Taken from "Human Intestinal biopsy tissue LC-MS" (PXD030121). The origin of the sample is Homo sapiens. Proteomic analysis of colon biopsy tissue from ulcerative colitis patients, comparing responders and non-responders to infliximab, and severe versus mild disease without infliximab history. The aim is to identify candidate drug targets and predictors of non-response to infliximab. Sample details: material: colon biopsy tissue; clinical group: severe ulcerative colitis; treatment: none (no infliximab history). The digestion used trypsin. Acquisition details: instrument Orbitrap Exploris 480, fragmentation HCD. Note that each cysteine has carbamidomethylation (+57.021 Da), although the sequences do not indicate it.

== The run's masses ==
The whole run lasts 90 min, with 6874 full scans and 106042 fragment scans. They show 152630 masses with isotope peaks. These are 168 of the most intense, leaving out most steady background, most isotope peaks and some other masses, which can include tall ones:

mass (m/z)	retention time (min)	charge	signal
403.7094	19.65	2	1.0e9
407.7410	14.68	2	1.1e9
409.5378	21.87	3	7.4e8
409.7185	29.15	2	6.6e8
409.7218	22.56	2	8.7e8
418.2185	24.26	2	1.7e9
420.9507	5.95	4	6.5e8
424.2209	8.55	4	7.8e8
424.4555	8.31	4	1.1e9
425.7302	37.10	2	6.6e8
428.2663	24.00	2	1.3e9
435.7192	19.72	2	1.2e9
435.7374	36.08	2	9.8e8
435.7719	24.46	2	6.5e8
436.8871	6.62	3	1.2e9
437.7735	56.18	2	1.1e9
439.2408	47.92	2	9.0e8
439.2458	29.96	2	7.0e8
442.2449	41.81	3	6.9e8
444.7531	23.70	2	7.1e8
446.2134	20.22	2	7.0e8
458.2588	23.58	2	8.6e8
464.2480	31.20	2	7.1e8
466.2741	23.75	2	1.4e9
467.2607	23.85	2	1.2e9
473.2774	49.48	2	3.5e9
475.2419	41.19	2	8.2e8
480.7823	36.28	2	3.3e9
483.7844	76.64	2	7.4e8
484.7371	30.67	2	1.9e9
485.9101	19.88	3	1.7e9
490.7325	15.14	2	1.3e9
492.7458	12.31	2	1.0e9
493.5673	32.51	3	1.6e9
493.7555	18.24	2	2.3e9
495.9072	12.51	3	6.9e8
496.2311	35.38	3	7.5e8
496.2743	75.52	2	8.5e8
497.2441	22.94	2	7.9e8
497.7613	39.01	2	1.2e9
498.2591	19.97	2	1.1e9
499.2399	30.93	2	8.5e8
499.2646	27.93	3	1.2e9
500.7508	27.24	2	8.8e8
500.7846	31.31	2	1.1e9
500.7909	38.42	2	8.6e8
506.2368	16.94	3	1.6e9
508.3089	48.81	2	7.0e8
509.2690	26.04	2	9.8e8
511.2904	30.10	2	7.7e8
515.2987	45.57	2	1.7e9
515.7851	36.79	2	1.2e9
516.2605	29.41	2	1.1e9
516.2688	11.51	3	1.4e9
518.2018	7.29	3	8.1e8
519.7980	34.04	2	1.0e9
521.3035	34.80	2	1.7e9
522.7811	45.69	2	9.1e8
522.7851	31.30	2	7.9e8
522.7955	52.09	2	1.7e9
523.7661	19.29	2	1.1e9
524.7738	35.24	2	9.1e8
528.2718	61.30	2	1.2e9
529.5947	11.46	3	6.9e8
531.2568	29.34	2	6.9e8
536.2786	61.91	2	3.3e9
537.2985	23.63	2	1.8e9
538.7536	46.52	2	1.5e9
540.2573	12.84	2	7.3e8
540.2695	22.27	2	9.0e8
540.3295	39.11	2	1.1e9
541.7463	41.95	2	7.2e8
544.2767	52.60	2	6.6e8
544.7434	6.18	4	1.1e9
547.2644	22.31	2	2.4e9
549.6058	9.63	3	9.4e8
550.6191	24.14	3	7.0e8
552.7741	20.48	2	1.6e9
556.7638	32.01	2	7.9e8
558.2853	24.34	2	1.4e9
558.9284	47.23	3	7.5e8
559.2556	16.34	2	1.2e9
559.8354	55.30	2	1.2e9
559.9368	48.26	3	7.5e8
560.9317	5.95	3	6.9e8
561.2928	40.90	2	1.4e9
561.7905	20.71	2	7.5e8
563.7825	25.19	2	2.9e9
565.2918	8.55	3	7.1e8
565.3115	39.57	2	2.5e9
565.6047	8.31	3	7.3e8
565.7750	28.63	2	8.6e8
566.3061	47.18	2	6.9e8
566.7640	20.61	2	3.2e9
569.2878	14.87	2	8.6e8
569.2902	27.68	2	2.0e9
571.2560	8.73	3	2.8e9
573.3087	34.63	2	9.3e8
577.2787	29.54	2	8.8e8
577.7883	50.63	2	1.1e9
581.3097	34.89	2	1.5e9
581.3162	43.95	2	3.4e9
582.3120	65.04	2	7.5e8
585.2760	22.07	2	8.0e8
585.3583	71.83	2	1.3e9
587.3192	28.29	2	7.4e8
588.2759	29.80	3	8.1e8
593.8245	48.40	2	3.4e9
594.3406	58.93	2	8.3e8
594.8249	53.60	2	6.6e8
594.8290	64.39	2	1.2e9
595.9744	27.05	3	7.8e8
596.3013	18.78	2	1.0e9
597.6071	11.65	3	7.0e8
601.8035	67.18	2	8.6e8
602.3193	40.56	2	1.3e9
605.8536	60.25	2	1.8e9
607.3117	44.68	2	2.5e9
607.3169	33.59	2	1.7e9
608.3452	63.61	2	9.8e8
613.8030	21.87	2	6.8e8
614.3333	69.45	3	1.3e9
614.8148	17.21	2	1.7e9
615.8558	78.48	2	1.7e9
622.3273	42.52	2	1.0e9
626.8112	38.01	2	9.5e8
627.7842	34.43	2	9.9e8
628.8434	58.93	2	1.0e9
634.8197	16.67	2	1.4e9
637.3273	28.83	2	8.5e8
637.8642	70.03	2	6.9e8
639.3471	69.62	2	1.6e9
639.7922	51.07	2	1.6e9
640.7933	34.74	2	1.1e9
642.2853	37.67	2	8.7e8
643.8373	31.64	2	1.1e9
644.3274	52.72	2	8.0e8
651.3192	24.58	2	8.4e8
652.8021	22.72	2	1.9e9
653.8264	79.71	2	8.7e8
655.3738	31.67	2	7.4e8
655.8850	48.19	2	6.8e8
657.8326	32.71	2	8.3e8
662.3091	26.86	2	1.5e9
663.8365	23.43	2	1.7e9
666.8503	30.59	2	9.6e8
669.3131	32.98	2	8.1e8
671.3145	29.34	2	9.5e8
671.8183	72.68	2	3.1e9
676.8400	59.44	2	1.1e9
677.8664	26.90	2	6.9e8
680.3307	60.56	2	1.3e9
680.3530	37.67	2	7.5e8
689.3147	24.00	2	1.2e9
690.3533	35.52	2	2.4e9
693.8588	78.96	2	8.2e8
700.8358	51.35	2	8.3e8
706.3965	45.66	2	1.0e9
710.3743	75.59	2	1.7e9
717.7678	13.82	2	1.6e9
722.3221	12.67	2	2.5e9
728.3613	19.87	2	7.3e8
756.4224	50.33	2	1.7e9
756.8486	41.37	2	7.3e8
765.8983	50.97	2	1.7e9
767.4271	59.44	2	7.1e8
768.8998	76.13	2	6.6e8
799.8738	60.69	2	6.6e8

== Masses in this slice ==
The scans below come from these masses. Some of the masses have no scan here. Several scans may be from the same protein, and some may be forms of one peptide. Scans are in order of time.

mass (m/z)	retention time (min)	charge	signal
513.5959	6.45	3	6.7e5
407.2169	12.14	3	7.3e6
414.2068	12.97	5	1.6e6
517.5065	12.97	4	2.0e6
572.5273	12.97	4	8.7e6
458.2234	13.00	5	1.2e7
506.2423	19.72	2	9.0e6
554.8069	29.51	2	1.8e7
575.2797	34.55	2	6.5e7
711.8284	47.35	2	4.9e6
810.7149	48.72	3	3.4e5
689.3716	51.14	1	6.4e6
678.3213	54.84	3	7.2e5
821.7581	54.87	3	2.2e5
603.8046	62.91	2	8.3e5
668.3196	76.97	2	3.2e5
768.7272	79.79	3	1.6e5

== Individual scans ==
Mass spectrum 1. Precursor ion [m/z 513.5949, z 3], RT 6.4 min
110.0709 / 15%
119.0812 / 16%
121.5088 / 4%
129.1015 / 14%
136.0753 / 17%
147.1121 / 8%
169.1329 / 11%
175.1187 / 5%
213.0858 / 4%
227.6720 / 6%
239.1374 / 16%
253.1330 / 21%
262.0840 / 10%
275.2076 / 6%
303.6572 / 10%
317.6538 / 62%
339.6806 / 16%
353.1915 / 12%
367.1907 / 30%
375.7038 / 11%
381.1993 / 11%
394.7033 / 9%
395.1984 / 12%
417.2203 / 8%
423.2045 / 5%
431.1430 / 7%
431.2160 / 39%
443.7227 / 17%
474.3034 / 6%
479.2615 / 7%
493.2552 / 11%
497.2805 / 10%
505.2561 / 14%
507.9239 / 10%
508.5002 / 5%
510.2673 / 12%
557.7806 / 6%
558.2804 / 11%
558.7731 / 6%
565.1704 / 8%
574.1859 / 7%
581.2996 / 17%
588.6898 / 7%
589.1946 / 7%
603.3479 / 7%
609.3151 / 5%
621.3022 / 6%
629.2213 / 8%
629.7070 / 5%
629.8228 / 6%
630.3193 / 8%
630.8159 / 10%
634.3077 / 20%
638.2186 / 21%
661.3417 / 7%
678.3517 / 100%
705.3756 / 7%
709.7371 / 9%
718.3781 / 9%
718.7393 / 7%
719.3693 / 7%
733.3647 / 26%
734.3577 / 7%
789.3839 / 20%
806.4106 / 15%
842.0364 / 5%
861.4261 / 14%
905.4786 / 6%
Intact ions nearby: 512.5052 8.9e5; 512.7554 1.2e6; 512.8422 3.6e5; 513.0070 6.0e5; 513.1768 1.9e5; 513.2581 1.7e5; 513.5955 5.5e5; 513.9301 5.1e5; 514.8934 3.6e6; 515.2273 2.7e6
Leading candidate: RNPHEVQPAYATR [firm, 99%]
Source protein: Egl nine homolog 1 (EGLN1, Q9GZT9)
Peak labels: y6 (678.3517); b5^2 (317.6538); b7^2 (431.2160); b6^2 (367.1907); b6 (733.3647); b4^2 (253.1330); y7-NH3 (789.3839); b5 (634.3077); y5 (581.2996); imm(Y) (136.0753); y6^2 (339.6806); imm(H) (110.0709); y7 (806.4106); b4 (505.2561); b7 (861.4261); y4 (510.2673); y7-NH3^2 (395.1984); parent-NH3^3 (507.9239); y7-H2O^2 (394.7033); a6 (705.3756); y8 (905.4786); y1 (175.1187)

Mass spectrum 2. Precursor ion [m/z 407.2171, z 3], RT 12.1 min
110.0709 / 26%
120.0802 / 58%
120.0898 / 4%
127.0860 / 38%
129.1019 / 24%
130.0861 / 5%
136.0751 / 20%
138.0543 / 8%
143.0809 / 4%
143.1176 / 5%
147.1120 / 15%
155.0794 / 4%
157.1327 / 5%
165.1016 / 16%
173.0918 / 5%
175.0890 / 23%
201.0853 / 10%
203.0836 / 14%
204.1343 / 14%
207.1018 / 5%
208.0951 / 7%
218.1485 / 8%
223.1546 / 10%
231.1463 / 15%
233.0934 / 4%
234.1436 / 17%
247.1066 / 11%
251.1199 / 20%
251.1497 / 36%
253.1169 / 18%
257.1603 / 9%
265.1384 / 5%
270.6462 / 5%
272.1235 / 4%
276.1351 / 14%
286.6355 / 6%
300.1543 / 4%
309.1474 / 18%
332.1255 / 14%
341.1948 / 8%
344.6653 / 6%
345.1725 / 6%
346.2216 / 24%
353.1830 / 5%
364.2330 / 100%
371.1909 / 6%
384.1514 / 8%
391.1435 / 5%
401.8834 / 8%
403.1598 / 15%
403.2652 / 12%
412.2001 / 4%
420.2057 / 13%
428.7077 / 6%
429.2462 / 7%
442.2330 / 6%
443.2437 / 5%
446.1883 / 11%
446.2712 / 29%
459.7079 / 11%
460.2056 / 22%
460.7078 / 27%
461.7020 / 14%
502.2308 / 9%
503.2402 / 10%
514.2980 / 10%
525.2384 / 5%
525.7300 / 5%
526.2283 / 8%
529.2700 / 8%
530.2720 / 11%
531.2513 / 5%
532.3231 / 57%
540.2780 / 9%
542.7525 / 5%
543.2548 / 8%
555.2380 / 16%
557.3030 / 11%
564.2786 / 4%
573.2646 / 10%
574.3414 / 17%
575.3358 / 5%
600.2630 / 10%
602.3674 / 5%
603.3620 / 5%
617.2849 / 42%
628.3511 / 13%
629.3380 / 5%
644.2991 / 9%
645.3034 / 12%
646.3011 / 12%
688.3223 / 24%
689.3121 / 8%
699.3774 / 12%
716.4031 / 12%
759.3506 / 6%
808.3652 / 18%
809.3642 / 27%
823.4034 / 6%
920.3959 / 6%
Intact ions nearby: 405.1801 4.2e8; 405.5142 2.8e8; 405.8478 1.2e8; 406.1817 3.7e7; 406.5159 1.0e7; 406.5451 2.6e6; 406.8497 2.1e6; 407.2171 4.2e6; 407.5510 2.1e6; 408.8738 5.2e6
Leading candidate: HLIPAANT[Dehydrated]GESK [good, 90%]
Source protein: 14-3-3 protein epsilon (YWHAE, P62258)
Peak labels: b3 (364.2330); b5 (532.3231); y6 (617.2849); b2 (251.1497); imm(H) (110.0709); y7 (688.3223); y1-H2O (129.1019); b3-H2O (346.2216); y6^2 (309.1474); y2 (234.1436); b4^2 (231.1463); y1 (147.1120); y4 (420.2057); a2 (223.1546); y6-NH3 (600.2630); y5 (503.2402); NT[Dehydrated]GE internal (384.1514); y8 (759.3506); y9^2 (428.7077); y3-H2O (345.1725); y7^2 (344.6653); b6 (603.3620); y1-NH3 (130.0861); y3-H2O^2 (173.0918)

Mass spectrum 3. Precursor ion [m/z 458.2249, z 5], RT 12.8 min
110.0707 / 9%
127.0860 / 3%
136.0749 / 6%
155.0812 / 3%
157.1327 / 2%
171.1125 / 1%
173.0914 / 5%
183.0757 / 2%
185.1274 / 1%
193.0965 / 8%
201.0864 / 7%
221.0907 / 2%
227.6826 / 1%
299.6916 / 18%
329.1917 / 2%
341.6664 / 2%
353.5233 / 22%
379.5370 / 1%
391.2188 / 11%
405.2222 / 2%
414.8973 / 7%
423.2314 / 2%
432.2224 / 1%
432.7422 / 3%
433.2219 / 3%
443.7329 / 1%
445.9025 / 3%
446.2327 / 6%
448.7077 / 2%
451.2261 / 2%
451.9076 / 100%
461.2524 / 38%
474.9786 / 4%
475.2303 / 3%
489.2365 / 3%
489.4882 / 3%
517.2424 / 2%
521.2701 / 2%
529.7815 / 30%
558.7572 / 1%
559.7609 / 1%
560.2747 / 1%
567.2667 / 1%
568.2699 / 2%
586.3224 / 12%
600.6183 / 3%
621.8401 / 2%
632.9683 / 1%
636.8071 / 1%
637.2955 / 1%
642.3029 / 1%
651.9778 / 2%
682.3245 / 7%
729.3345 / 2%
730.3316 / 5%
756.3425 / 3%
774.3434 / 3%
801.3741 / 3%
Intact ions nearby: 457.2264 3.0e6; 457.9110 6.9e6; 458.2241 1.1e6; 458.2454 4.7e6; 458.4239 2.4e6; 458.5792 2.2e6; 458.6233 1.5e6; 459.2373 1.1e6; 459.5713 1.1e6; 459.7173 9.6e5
Leading candidate: GYLGPPHQGPPMHHVPGHESR [good, 90%]
Source protein: Cleavage stimulation factor subunit 2 (CSTF2, P33240)
Peak labels: imm(H) (110.0707); a2 (193.0965); y6 (682.3245); imm(Y) (136.0749); y16^3 (600.6183); b2 (221.0907); y18^3 (651.9778); b16^3 (568.2699); y6^2 (341.6664); y5-H2O (567.2667); y11^2 (642.3029); b18^3 (632.9683)

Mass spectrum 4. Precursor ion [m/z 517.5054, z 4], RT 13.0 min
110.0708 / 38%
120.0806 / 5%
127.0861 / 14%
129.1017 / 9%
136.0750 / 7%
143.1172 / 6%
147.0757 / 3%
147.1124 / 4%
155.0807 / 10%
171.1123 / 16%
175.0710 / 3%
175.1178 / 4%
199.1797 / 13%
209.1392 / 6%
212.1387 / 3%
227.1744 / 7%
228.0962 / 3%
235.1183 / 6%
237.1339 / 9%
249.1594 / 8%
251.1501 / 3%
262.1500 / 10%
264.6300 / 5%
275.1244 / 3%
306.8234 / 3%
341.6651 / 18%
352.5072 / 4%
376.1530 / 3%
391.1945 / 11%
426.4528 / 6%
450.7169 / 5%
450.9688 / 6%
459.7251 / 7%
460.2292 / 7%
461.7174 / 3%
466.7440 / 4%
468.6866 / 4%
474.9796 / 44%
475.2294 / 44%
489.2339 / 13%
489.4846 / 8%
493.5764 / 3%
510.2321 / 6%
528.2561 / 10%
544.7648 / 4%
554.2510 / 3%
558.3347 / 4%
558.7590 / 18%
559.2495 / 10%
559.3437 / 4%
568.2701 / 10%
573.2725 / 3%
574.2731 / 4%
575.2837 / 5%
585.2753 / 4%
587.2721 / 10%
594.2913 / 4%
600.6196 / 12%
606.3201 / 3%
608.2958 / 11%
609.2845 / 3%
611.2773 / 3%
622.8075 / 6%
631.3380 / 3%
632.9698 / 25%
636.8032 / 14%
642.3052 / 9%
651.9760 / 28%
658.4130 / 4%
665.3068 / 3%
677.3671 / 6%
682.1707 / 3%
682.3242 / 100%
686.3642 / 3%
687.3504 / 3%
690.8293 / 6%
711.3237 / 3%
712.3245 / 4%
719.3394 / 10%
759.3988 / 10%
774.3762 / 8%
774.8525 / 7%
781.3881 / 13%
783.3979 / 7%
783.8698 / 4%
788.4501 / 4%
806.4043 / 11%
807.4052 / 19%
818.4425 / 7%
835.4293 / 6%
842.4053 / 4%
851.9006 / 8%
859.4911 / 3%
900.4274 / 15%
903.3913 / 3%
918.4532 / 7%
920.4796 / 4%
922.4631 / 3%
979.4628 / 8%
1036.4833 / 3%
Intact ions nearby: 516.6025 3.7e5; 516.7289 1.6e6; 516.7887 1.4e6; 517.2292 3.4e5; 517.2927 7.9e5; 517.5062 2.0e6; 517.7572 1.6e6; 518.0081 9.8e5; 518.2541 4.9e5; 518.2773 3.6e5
Relative to scan 3, this peptide measures about 220.10 Da lighter. Shared peaks include scan 3's y6, y6^2, y11^2, y16^3 and y18^3.
Leading candidate: LGPPHQGPPMHHVPGHESR [firm, 99%]
Source protein: Cleavage stimulation factor subunit 2 (CSTF2, P33240)
Peak labels: y6 (682.3242); y17^4 (474.9796); y17^4 isotope (475.2294); imm(H) (110.0708); y18^3 (651.9760); y17^3 (632.9698); y6^2 (341.6651); b2 (171.1123); y16^2 (900.4274); GP-CO internal (127.0861); y7 (781.3881); y18^4 (489.2339); y16^3 (600.6196); y3 (391.1945); y13^2 (719.3394); y2 (262.1500); y4 (528.2561); GP internal (155.0807); y15^3 (568.2701); HV internal (237.1339); y11^2 (642.3052); y18^4 isotope (489.4846); y15^2 (851.9006); y14-H2O^2 (774.3762); y8 (918.4532); y14-NH3^2 (774.8525); PPHQ internal (460.2292); y8^2 (459.7251); y12^2 (690.8293); y4-H2O (510.2321); a2 (143.1172); PH internal (235.1183); HV-CO internal (209.1392); b11^2 (575.2837); y4^2 (264.6300); y8-H2O^2 (450.7169); y9^3 (352.5072); y5 (585.2753); y1 (175.1178); y6-NH3 (665.3068); b7 (687.3504); y8^3 (306.8234); HH internal (275.1244)

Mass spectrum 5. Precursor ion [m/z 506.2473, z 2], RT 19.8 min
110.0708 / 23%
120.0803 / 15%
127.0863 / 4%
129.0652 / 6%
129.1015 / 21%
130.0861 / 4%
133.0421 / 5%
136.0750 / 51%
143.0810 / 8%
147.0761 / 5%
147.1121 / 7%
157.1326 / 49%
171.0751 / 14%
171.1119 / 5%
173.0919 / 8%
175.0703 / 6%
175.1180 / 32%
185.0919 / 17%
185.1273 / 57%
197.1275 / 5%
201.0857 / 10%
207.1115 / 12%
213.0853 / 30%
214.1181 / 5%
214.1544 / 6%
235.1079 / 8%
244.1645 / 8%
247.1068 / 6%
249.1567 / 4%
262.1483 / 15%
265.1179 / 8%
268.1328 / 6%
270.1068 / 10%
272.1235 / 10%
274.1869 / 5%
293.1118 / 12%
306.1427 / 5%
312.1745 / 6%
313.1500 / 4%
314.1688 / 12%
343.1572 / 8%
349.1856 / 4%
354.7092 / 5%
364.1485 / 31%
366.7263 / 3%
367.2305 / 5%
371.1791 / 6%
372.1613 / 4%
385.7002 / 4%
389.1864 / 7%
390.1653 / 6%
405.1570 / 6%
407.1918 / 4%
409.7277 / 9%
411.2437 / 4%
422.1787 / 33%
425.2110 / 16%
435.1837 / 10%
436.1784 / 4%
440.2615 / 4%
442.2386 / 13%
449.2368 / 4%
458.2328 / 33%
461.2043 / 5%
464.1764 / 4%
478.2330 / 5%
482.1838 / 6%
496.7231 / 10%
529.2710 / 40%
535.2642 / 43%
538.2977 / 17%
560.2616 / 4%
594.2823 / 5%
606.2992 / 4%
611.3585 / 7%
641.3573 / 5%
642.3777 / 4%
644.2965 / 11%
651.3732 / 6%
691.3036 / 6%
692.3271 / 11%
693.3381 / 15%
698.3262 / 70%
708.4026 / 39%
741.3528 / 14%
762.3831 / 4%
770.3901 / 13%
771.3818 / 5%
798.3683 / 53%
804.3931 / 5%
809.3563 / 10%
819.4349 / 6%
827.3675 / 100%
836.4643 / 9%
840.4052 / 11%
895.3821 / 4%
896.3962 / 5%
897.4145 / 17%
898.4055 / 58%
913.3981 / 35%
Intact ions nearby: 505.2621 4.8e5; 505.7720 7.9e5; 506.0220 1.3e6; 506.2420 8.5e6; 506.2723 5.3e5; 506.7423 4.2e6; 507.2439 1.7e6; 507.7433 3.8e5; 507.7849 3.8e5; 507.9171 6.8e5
Leading candidate: LAEYICSR [firm, 99%]
Source protein: Uroporphyrinogen-III synthase (Mgu, P10746)
Peak labels: y6 (827.3675); y5 (698.3262); y7 (898.4055); b2 (185.1273); imm(Y) (136.0750); a2 (157.1326); y4 (535.2642); y3 (422.1787); y1 (175.1180); AEY internal (364.1485); y2 (262.1483); b3 (314.1688); y6-H2O (809.3563); y4^2 (268.1328); y3-NH3 (405.1570); imm(C(cam)) (133.0421)

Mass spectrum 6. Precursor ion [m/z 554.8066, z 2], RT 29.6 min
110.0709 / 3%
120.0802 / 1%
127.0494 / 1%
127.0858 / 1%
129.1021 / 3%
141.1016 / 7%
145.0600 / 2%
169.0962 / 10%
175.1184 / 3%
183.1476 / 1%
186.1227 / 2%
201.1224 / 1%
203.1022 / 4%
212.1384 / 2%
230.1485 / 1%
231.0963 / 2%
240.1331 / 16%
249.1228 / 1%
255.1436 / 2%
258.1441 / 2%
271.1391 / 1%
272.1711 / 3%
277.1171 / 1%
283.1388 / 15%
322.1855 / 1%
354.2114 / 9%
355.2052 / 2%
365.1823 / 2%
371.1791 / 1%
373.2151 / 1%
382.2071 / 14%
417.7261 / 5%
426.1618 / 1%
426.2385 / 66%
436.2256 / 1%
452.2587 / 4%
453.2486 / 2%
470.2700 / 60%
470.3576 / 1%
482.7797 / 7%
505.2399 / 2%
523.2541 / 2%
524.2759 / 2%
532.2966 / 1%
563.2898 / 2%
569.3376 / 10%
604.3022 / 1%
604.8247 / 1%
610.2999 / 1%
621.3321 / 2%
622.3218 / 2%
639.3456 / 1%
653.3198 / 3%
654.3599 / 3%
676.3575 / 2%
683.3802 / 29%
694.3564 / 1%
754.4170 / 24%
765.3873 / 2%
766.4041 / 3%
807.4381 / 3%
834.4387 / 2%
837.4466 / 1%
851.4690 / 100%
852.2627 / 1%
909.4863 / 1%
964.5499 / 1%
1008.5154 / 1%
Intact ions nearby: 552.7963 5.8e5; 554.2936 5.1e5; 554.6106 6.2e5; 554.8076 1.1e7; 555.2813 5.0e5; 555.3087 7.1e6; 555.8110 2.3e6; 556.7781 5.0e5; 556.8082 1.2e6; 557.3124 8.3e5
Leading candidate: GSLPANVPTPR [firm, 99%]
Source protein: Cleavage stimulation factor subunit 2 (CSTF2, P33240)
Peak labels: y8 (851.4690); b5 (426.2385); y4 (470.2700); y6 (683.3802); y7 (754.4170); b3-H2O (240.1331); PAN internal (283.1388); PANV internal (382.2071); PA internal (169.0962); y5 (569.3376); PA-CO internal (141.1016); y9^2 (482.7797); y8-NH3^2 (417.7261); y4-H2O (452.2587); y1 (175.1184); y2 (272.1711); b3 (258.1441); b2 (145.0600); y3-H2O (355.2052); y2-NH3 (255.1436); b6-NH3 (523.2541); y4-NH3 (453.2486); b7-H2O (621.3321); b7-NH3 (622.3218); y8-NH3 (834.4387); y3 (373.2151); b7 (639.3456); b2-H2O (127.0494); b9 (837.4466); a3 (230.1485); SL internal (201.1224); y9 (964.5499)

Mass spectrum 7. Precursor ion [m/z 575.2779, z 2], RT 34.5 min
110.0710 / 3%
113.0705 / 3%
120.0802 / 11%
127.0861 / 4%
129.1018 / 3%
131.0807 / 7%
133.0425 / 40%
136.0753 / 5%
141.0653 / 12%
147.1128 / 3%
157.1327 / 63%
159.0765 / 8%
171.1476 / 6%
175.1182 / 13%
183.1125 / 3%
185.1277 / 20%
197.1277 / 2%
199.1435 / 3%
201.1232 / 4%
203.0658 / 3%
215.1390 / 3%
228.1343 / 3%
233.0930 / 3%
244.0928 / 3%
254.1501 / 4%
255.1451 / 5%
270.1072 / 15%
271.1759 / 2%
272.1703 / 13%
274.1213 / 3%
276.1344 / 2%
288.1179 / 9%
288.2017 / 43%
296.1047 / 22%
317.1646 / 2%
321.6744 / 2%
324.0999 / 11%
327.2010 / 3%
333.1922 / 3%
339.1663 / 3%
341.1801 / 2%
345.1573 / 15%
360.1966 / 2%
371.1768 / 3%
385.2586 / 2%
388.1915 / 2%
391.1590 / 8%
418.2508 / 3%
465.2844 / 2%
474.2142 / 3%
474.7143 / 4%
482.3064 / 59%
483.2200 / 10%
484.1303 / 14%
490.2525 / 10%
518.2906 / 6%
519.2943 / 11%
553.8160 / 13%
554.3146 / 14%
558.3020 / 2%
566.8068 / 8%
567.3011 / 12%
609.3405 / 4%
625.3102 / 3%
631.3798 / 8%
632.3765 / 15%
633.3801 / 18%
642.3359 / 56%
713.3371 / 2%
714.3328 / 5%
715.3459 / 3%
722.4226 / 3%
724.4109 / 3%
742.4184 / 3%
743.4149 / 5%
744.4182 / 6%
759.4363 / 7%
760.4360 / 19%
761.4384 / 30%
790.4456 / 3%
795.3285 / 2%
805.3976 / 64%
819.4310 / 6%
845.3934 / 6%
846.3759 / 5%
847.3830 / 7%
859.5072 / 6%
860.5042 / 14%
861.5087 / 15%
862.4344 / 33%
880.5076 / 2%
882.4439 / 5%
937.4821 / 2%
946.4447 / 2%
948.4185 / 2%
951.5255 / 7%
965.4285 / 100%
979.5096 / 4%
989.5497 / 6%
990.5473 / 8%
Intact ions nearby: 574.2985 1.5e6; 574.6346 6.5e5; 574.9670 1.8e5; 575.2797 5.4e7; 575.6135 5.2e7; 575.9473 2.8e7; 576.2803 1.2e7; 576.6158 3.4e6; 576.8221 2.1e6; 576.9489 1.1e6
Leading candidate: AICYCPLPR [firm, 99%]
Source protein: Ribonuclease H2 subunit A (RNASEH2A, O75792)
Peak labels: y7 (965.4285); y6 (805.3976); a2 (157.1327); y4 (482.3064); y5 (642.3359); imm(C(cam)) (133.0425); CY-CO internal (296.1047); b2 (185.1277); b3 (345.1573); CYC internal (484.1303); y1 (175.1182); y2 (272.1703); CY internal (324.0999); y7^2 (483.2200); imm(Y) (136.0753); y2-NH3 (255.1451); IC internal (274.1213); y5-NH3 (625.3102); y3 (385.2586); y5^2 (321.6744); a3 (317.1646); y4-NH3 (465.2844)

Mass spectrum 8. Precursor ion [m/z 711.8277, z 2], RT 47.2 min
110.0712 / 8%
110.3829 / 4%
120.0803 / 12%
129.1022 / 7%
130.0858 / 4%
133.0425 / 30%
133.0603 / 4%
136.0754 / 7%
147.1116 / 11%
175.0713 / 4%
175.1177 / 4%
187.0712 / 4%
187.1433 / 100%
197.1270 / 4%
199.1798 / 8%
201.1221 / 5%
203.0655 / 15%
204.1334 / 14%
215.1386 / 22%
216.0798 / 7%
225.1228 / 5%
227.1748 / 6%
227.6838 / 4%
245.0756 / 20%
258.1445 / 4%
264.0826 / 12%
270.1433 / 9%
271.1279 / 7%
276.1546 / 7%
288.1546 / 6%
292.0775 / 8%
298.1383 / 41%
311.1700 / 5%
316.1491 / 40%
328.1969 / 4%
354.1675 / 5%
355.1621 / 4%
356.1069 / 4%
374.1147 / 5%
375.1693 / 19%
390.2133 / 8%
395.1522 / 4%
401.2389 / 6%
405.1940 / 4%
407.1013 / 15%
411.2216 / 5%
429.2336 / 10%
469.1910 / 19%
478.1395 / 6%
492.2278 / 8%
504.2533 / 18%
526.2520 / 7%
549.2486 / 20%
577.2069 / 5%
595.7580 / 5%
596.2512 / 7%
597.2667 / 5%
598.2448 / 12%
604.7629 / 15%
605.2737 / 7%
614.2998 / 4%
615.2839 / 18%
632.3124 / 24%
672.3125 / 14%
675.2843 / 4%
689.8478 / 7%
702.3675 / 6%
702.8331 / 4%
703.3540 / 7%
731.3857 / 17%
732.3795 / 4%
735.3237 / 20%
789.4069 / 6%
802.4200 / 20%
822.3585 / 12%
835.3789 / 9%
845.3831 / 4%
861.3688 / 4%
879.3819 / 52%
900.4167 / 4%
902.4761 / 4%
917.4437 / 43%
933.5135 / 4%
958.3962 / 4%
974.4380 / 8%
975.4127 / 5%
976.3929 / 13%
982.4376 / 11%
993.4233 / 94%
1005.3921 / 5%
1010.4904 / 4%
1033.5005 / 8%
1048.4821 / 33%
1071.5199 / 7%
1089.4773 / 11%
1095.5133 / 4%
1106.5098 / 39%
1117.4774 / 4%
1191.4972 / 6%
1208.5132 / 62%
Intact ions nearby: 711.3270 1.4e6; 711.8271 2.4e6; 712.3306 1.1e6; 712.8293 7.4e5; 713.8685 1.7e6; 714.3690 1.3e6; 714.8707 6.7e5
Leading candidate: TICMDAVQNWGK [firm, 99%]
Source protein: Sucrase-isomaltase, intestinal (SI, P14410)
Peak labels: a2 (187.1433); y10 (1208.5132); y8 (917.4437); y9 (1048.4821); imm(C(cam)) (133.0425); y5 (632.3124); b2 (215.1386); y7 (802.4200); b3 (375.1693); y5-NH3 (615.2839); y4 (504.2533); y6 (731.3857); CMD internal (407.1013); y10^2 (604.7629); y2 (204.1334); y1 (147.1116); y3 (390.2133); y10-NH3^2 (596.2512); y1-H2O (129.1022); y10-NH3 (1191.4972); CMDA internal (478.1395); y10-H2O^2 (595.7580); y1-NH3 (130.0858); y8-NH3 (900.4167); b2-H2O (197.1270)

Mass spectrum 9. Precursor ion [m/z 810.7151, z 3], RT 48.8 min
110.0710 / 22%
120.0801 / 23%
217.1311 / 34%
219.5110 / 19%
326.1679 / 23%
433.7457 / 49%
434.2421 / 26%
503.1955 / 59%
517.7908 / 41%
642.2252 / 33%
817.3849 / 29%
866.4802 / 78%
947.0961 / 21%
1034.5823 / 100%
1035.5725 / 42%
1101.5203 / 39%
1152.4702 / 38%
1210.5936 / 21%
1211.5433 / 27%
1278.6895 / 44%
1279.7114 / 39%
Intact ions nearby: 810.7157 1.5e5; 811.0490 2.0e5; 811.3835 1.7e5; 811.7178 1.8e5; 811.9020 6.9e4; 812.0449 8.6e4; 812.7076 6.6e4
Leading candidate: TQHCDPEHFPFPAPANAPLQR [good, 90%]
Source protein: Serine/threonine-protein kinase A-Raf (ARAF, P10398)
Peak labels: y10 (1034.5823); y8 (866.4802); b8^2 (503.1955); y8^2 (433.7457); y12 (1278.6895); y10^2 (517.7908); b9 (1152.4702); b5 (642.2252); imm(F) (120.0801); imm(H) (110.0710)

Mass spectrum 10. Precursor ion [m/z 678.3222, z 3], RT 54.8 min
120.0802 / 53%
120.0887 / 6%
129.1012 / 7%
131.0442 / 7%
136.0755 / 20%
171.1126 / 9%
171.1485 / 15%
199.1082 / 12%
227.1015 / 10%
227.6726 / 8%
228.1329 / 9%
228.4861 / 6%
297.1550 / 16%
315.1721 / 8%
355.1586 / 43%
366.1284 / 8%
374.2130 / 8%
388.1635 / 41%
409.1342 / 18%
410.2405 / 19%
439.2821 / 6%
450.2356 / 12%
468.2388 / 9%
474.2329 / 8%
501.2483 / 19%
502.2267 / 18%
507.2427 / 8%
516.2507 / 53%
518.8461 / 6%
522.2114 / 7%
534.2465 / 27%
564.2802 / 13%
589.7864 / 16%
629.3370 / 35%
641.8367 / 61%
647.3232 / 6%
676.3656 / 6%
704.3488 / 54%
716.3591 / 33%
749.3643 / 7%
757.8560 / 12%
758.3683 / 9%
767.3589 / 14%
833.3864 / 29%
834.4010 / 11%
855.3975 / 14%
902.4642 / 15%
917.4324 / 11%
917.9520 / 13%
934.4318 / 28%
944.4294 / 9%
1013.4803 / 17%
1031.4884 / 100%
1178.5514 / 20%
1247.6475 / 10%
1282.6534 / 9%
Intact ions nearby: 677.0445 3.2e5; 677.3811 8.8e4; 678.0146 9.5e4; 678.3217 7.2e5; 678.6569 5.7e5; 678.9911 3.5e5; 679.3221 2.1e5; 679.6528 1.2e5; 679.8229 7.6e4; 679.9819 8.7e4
Leading candidate: INCIPEQFPTEGICAQR [firm, 99%]
Source protein: Sucrase-isomaltase, intestinal (SI, P14410)
Peak labels: y9 (1031.4884); y6 (704.3488); imm(F) (120.0802); y9^2 (516.2507); PEQ internal (355.1586); b3 (388.1635); y7 (833.3864); y8 (934.4318); y4 (534.2465); y10 (1178.5514); b4 (501.2483); PEQF internal (502.2267); y9-H2O (1013.4803); y10^2 (589.7864); b7 (855.3975); y13-H2O^2 (757.8560); PT internal (199.1082); PE internal (227.1015); GI internal (171.1126); b2 (228.1329); y3 (374.2130); y9-H2O^2 (507.2427); QFPT internal (474.2329); y5 (647.3232)

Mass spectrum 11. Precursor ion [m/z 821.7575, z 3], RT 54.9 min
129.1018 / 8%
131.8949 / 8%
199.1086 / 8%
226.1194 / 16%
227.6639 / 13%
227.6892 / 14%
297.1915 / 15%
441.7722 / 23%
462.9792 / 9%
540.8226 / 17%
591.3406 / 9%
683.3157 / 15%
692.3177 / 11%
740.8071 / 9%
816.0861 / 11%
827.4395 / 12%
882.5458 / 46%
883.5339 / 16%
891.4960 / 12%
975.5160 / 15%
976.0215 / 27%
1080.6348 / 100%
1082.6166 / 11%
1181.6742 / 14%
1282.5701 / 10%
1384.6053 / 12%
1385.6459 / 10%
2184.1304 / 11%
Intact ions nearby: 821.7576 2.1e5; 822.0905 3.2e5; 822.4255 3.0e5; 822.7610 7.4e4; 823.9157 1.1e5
Leading candidate: GSSGPQPAKPCSGATPTPLLLVGDR [good, 90%]
Source protein: MICAL-like protein 1 (MICALL1, Q8N3F8)
Peak labels: y10 (1080.6348); y8 (882.5458); y19^2 isotope (976.0215); y8^2 (441.7722); y10^2 (540.8226); PQ internal (226.1194); y19^2 (975.5160); b15-H2O^2 (683.3157); PAK internal (297.1915); y11 (1181.6742); y17^2 (891.4960); y16^2 (827.4395); parent-NH3^3 (816.0861); b15^2 (692.3177); b14 (1282.5701); y11^2 (591.3406); TP internal (199.1086)

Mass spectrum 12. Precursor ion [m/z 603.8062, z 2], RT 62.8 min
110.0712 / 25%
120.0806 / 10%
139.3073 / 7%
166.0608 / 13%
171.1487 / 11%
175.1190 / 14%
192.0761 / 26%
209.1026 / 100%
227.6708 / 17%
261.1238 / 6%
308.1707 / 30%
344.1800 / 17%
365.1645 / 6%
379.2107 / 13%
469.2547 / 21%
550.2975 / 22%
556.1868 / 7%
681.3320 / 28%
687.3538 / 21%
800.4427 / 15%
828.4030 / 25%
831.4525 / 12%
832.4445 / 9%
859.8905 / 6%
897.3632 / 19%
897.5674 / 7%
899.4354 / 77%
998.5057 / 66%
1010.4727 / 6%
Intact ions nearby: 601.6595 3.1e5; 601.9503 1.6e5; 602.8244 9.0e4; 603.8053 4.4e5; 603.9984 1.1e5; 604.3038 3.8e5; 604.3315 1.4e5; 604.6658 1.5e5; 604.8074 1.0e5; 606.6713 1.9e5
Leading candidate: AHVAFPDFFR [firm, 99%]
Source protein: Sucrase-isomaltase, intestinal (SI, P14410)
Peak labels: b2 (209.1026); y7 (899.4354); y8 (998.5057); b3 (308.1707); y5 (681.3320); imm(H) (110.0712); y6 (828.4030); y3 (469.2547); y1 (175.1190); b4 (379.2107); imm(F) (120.0806)

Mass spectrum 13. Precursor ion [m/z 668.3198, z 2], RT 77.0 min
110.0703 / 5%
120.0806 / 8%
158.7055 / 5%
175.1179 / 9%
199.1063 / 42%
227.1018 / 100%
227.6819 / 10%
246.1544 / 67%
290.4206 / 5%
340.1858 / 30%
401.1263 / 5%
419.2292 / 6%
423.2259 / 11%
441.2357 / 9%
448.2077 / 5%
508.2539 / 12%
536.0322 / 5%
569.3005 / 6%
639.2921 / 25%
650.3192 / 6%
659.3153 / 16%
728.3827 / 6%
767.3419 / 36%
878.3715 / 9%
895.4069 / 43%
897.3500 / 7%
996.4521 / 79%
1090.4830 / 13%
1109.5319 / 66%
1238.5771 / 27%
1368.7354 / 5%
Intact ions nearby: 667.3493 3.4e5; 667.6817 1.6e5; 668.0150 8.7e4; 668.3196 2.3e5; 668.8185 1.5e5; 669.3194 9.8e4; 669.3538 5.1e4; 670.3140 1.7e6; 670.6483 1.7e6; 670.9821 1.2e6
Leading candidate: PELTQQMFDAR [firm, 99%]
Source protein: Tubulin beta-6 chain (TUBB6, Q9BUF5)
Peak labels: b2 (227.1018); y8 (996.4521); y2 (246.1544); y9 (1109.5319); y7 (895.4069); a2 (199.1063); y6 (767.3419); b3 (340.1858); y10 (1238.5771); y5 (639.2921); parent-H2O^2 (659.3153); b9 (1090.4830); y4 (508.2539); b4-H2O (423.2259); y7-NH3 (878.3715); y1 (175.1179); b4 (441.2357); imm(F) (120.0806); b5 (569.3005); y7^2 (448.2077)

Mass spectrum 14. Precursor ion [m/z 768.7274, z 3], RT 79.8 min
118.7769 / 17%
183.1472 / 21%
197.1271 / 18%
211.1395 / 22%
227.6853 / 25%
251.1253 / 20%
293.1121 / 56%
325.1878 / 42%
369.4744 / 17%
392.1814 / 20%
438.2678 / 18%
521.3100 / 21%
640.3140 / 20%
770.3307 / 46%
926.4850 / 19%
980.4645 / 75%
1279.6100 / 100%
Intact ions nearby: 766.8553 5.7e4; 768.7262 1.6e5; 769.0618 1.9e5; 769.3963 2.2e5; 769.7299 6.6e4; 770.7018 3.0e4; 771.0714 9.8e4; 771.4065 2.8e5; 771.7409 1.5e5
Leading candidate: YEVPVPLNIPTTPISTYEDR [good, 90%]
Source protein: Sucrase-isomaltase, intestinal (SI, P14410)
Peak labels: y11 (1279.6100); y8 (980.4645); b2 (293.1121); y6 (770.3307); PLN internal (325.1878); PVPLN internal (521.3100); b3 (392.1814); y11^2 (640.3140); VP internal (197.1271); PLNI internal (438.2678)

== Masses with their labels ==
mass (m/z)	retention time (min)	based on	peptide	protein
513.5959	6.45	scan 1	RNPHEVQPAYATR	EGLN1
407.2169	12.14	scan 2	HLIPAANT[Dehydrated]GESK	YWHAE
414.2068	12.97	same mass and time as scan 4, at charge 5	LGPPHQGPPMHHVPGHESR	CSTF2
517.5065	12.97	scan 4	LGPPHQGPPMHHVPGHESR	CSTF2
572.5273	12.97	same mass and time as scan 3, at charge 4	GYLGPPHQGPPMHHVPGHESR	CSTF2
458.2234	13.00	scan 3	GYLGPPHQGPPMHHVPGHESR	CSTF2
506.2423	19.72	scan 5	LAEYICSR	Mgu
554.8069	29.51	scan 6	GSLPANVPTPR	CSTF2
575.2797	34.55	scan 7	AICYCPLPR	RNASEH2A
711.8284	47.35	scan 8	TICMDAVQNWGK	SI
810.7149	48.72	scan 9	TQHCDPEHFPFPAPANAPLQR	ARAF
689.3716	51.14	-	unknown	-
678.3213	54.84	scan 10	INCIPEQFPTEGICAQR	SI
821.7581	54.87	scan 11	GSSGPQPAKPCSGATPTPLLLVGDR	MICALL1
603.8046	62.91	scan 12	AHVAFPDFFR	SI
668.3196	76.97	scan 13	PELTQQMFDAR	TUBB6
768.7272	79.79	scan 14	YEVPVPLNIPTTPISTYEDR	SI

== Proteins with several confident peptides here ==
- Scans 3, 4 and 6: 3 peptides of Cleavage stimulation factor subunit 2 (CSTF2, P33240). These scans cover residues 309-319 and 345-365 of its 577 residues.
- Scans 8, 10, 12 and 14: 4 peptides of Sucrase-isomaltase, intestinal (SI, P14410). These scans cover residues 75-91, 543-554, 1042-1061 and 1358-1367 of its 1827 residues.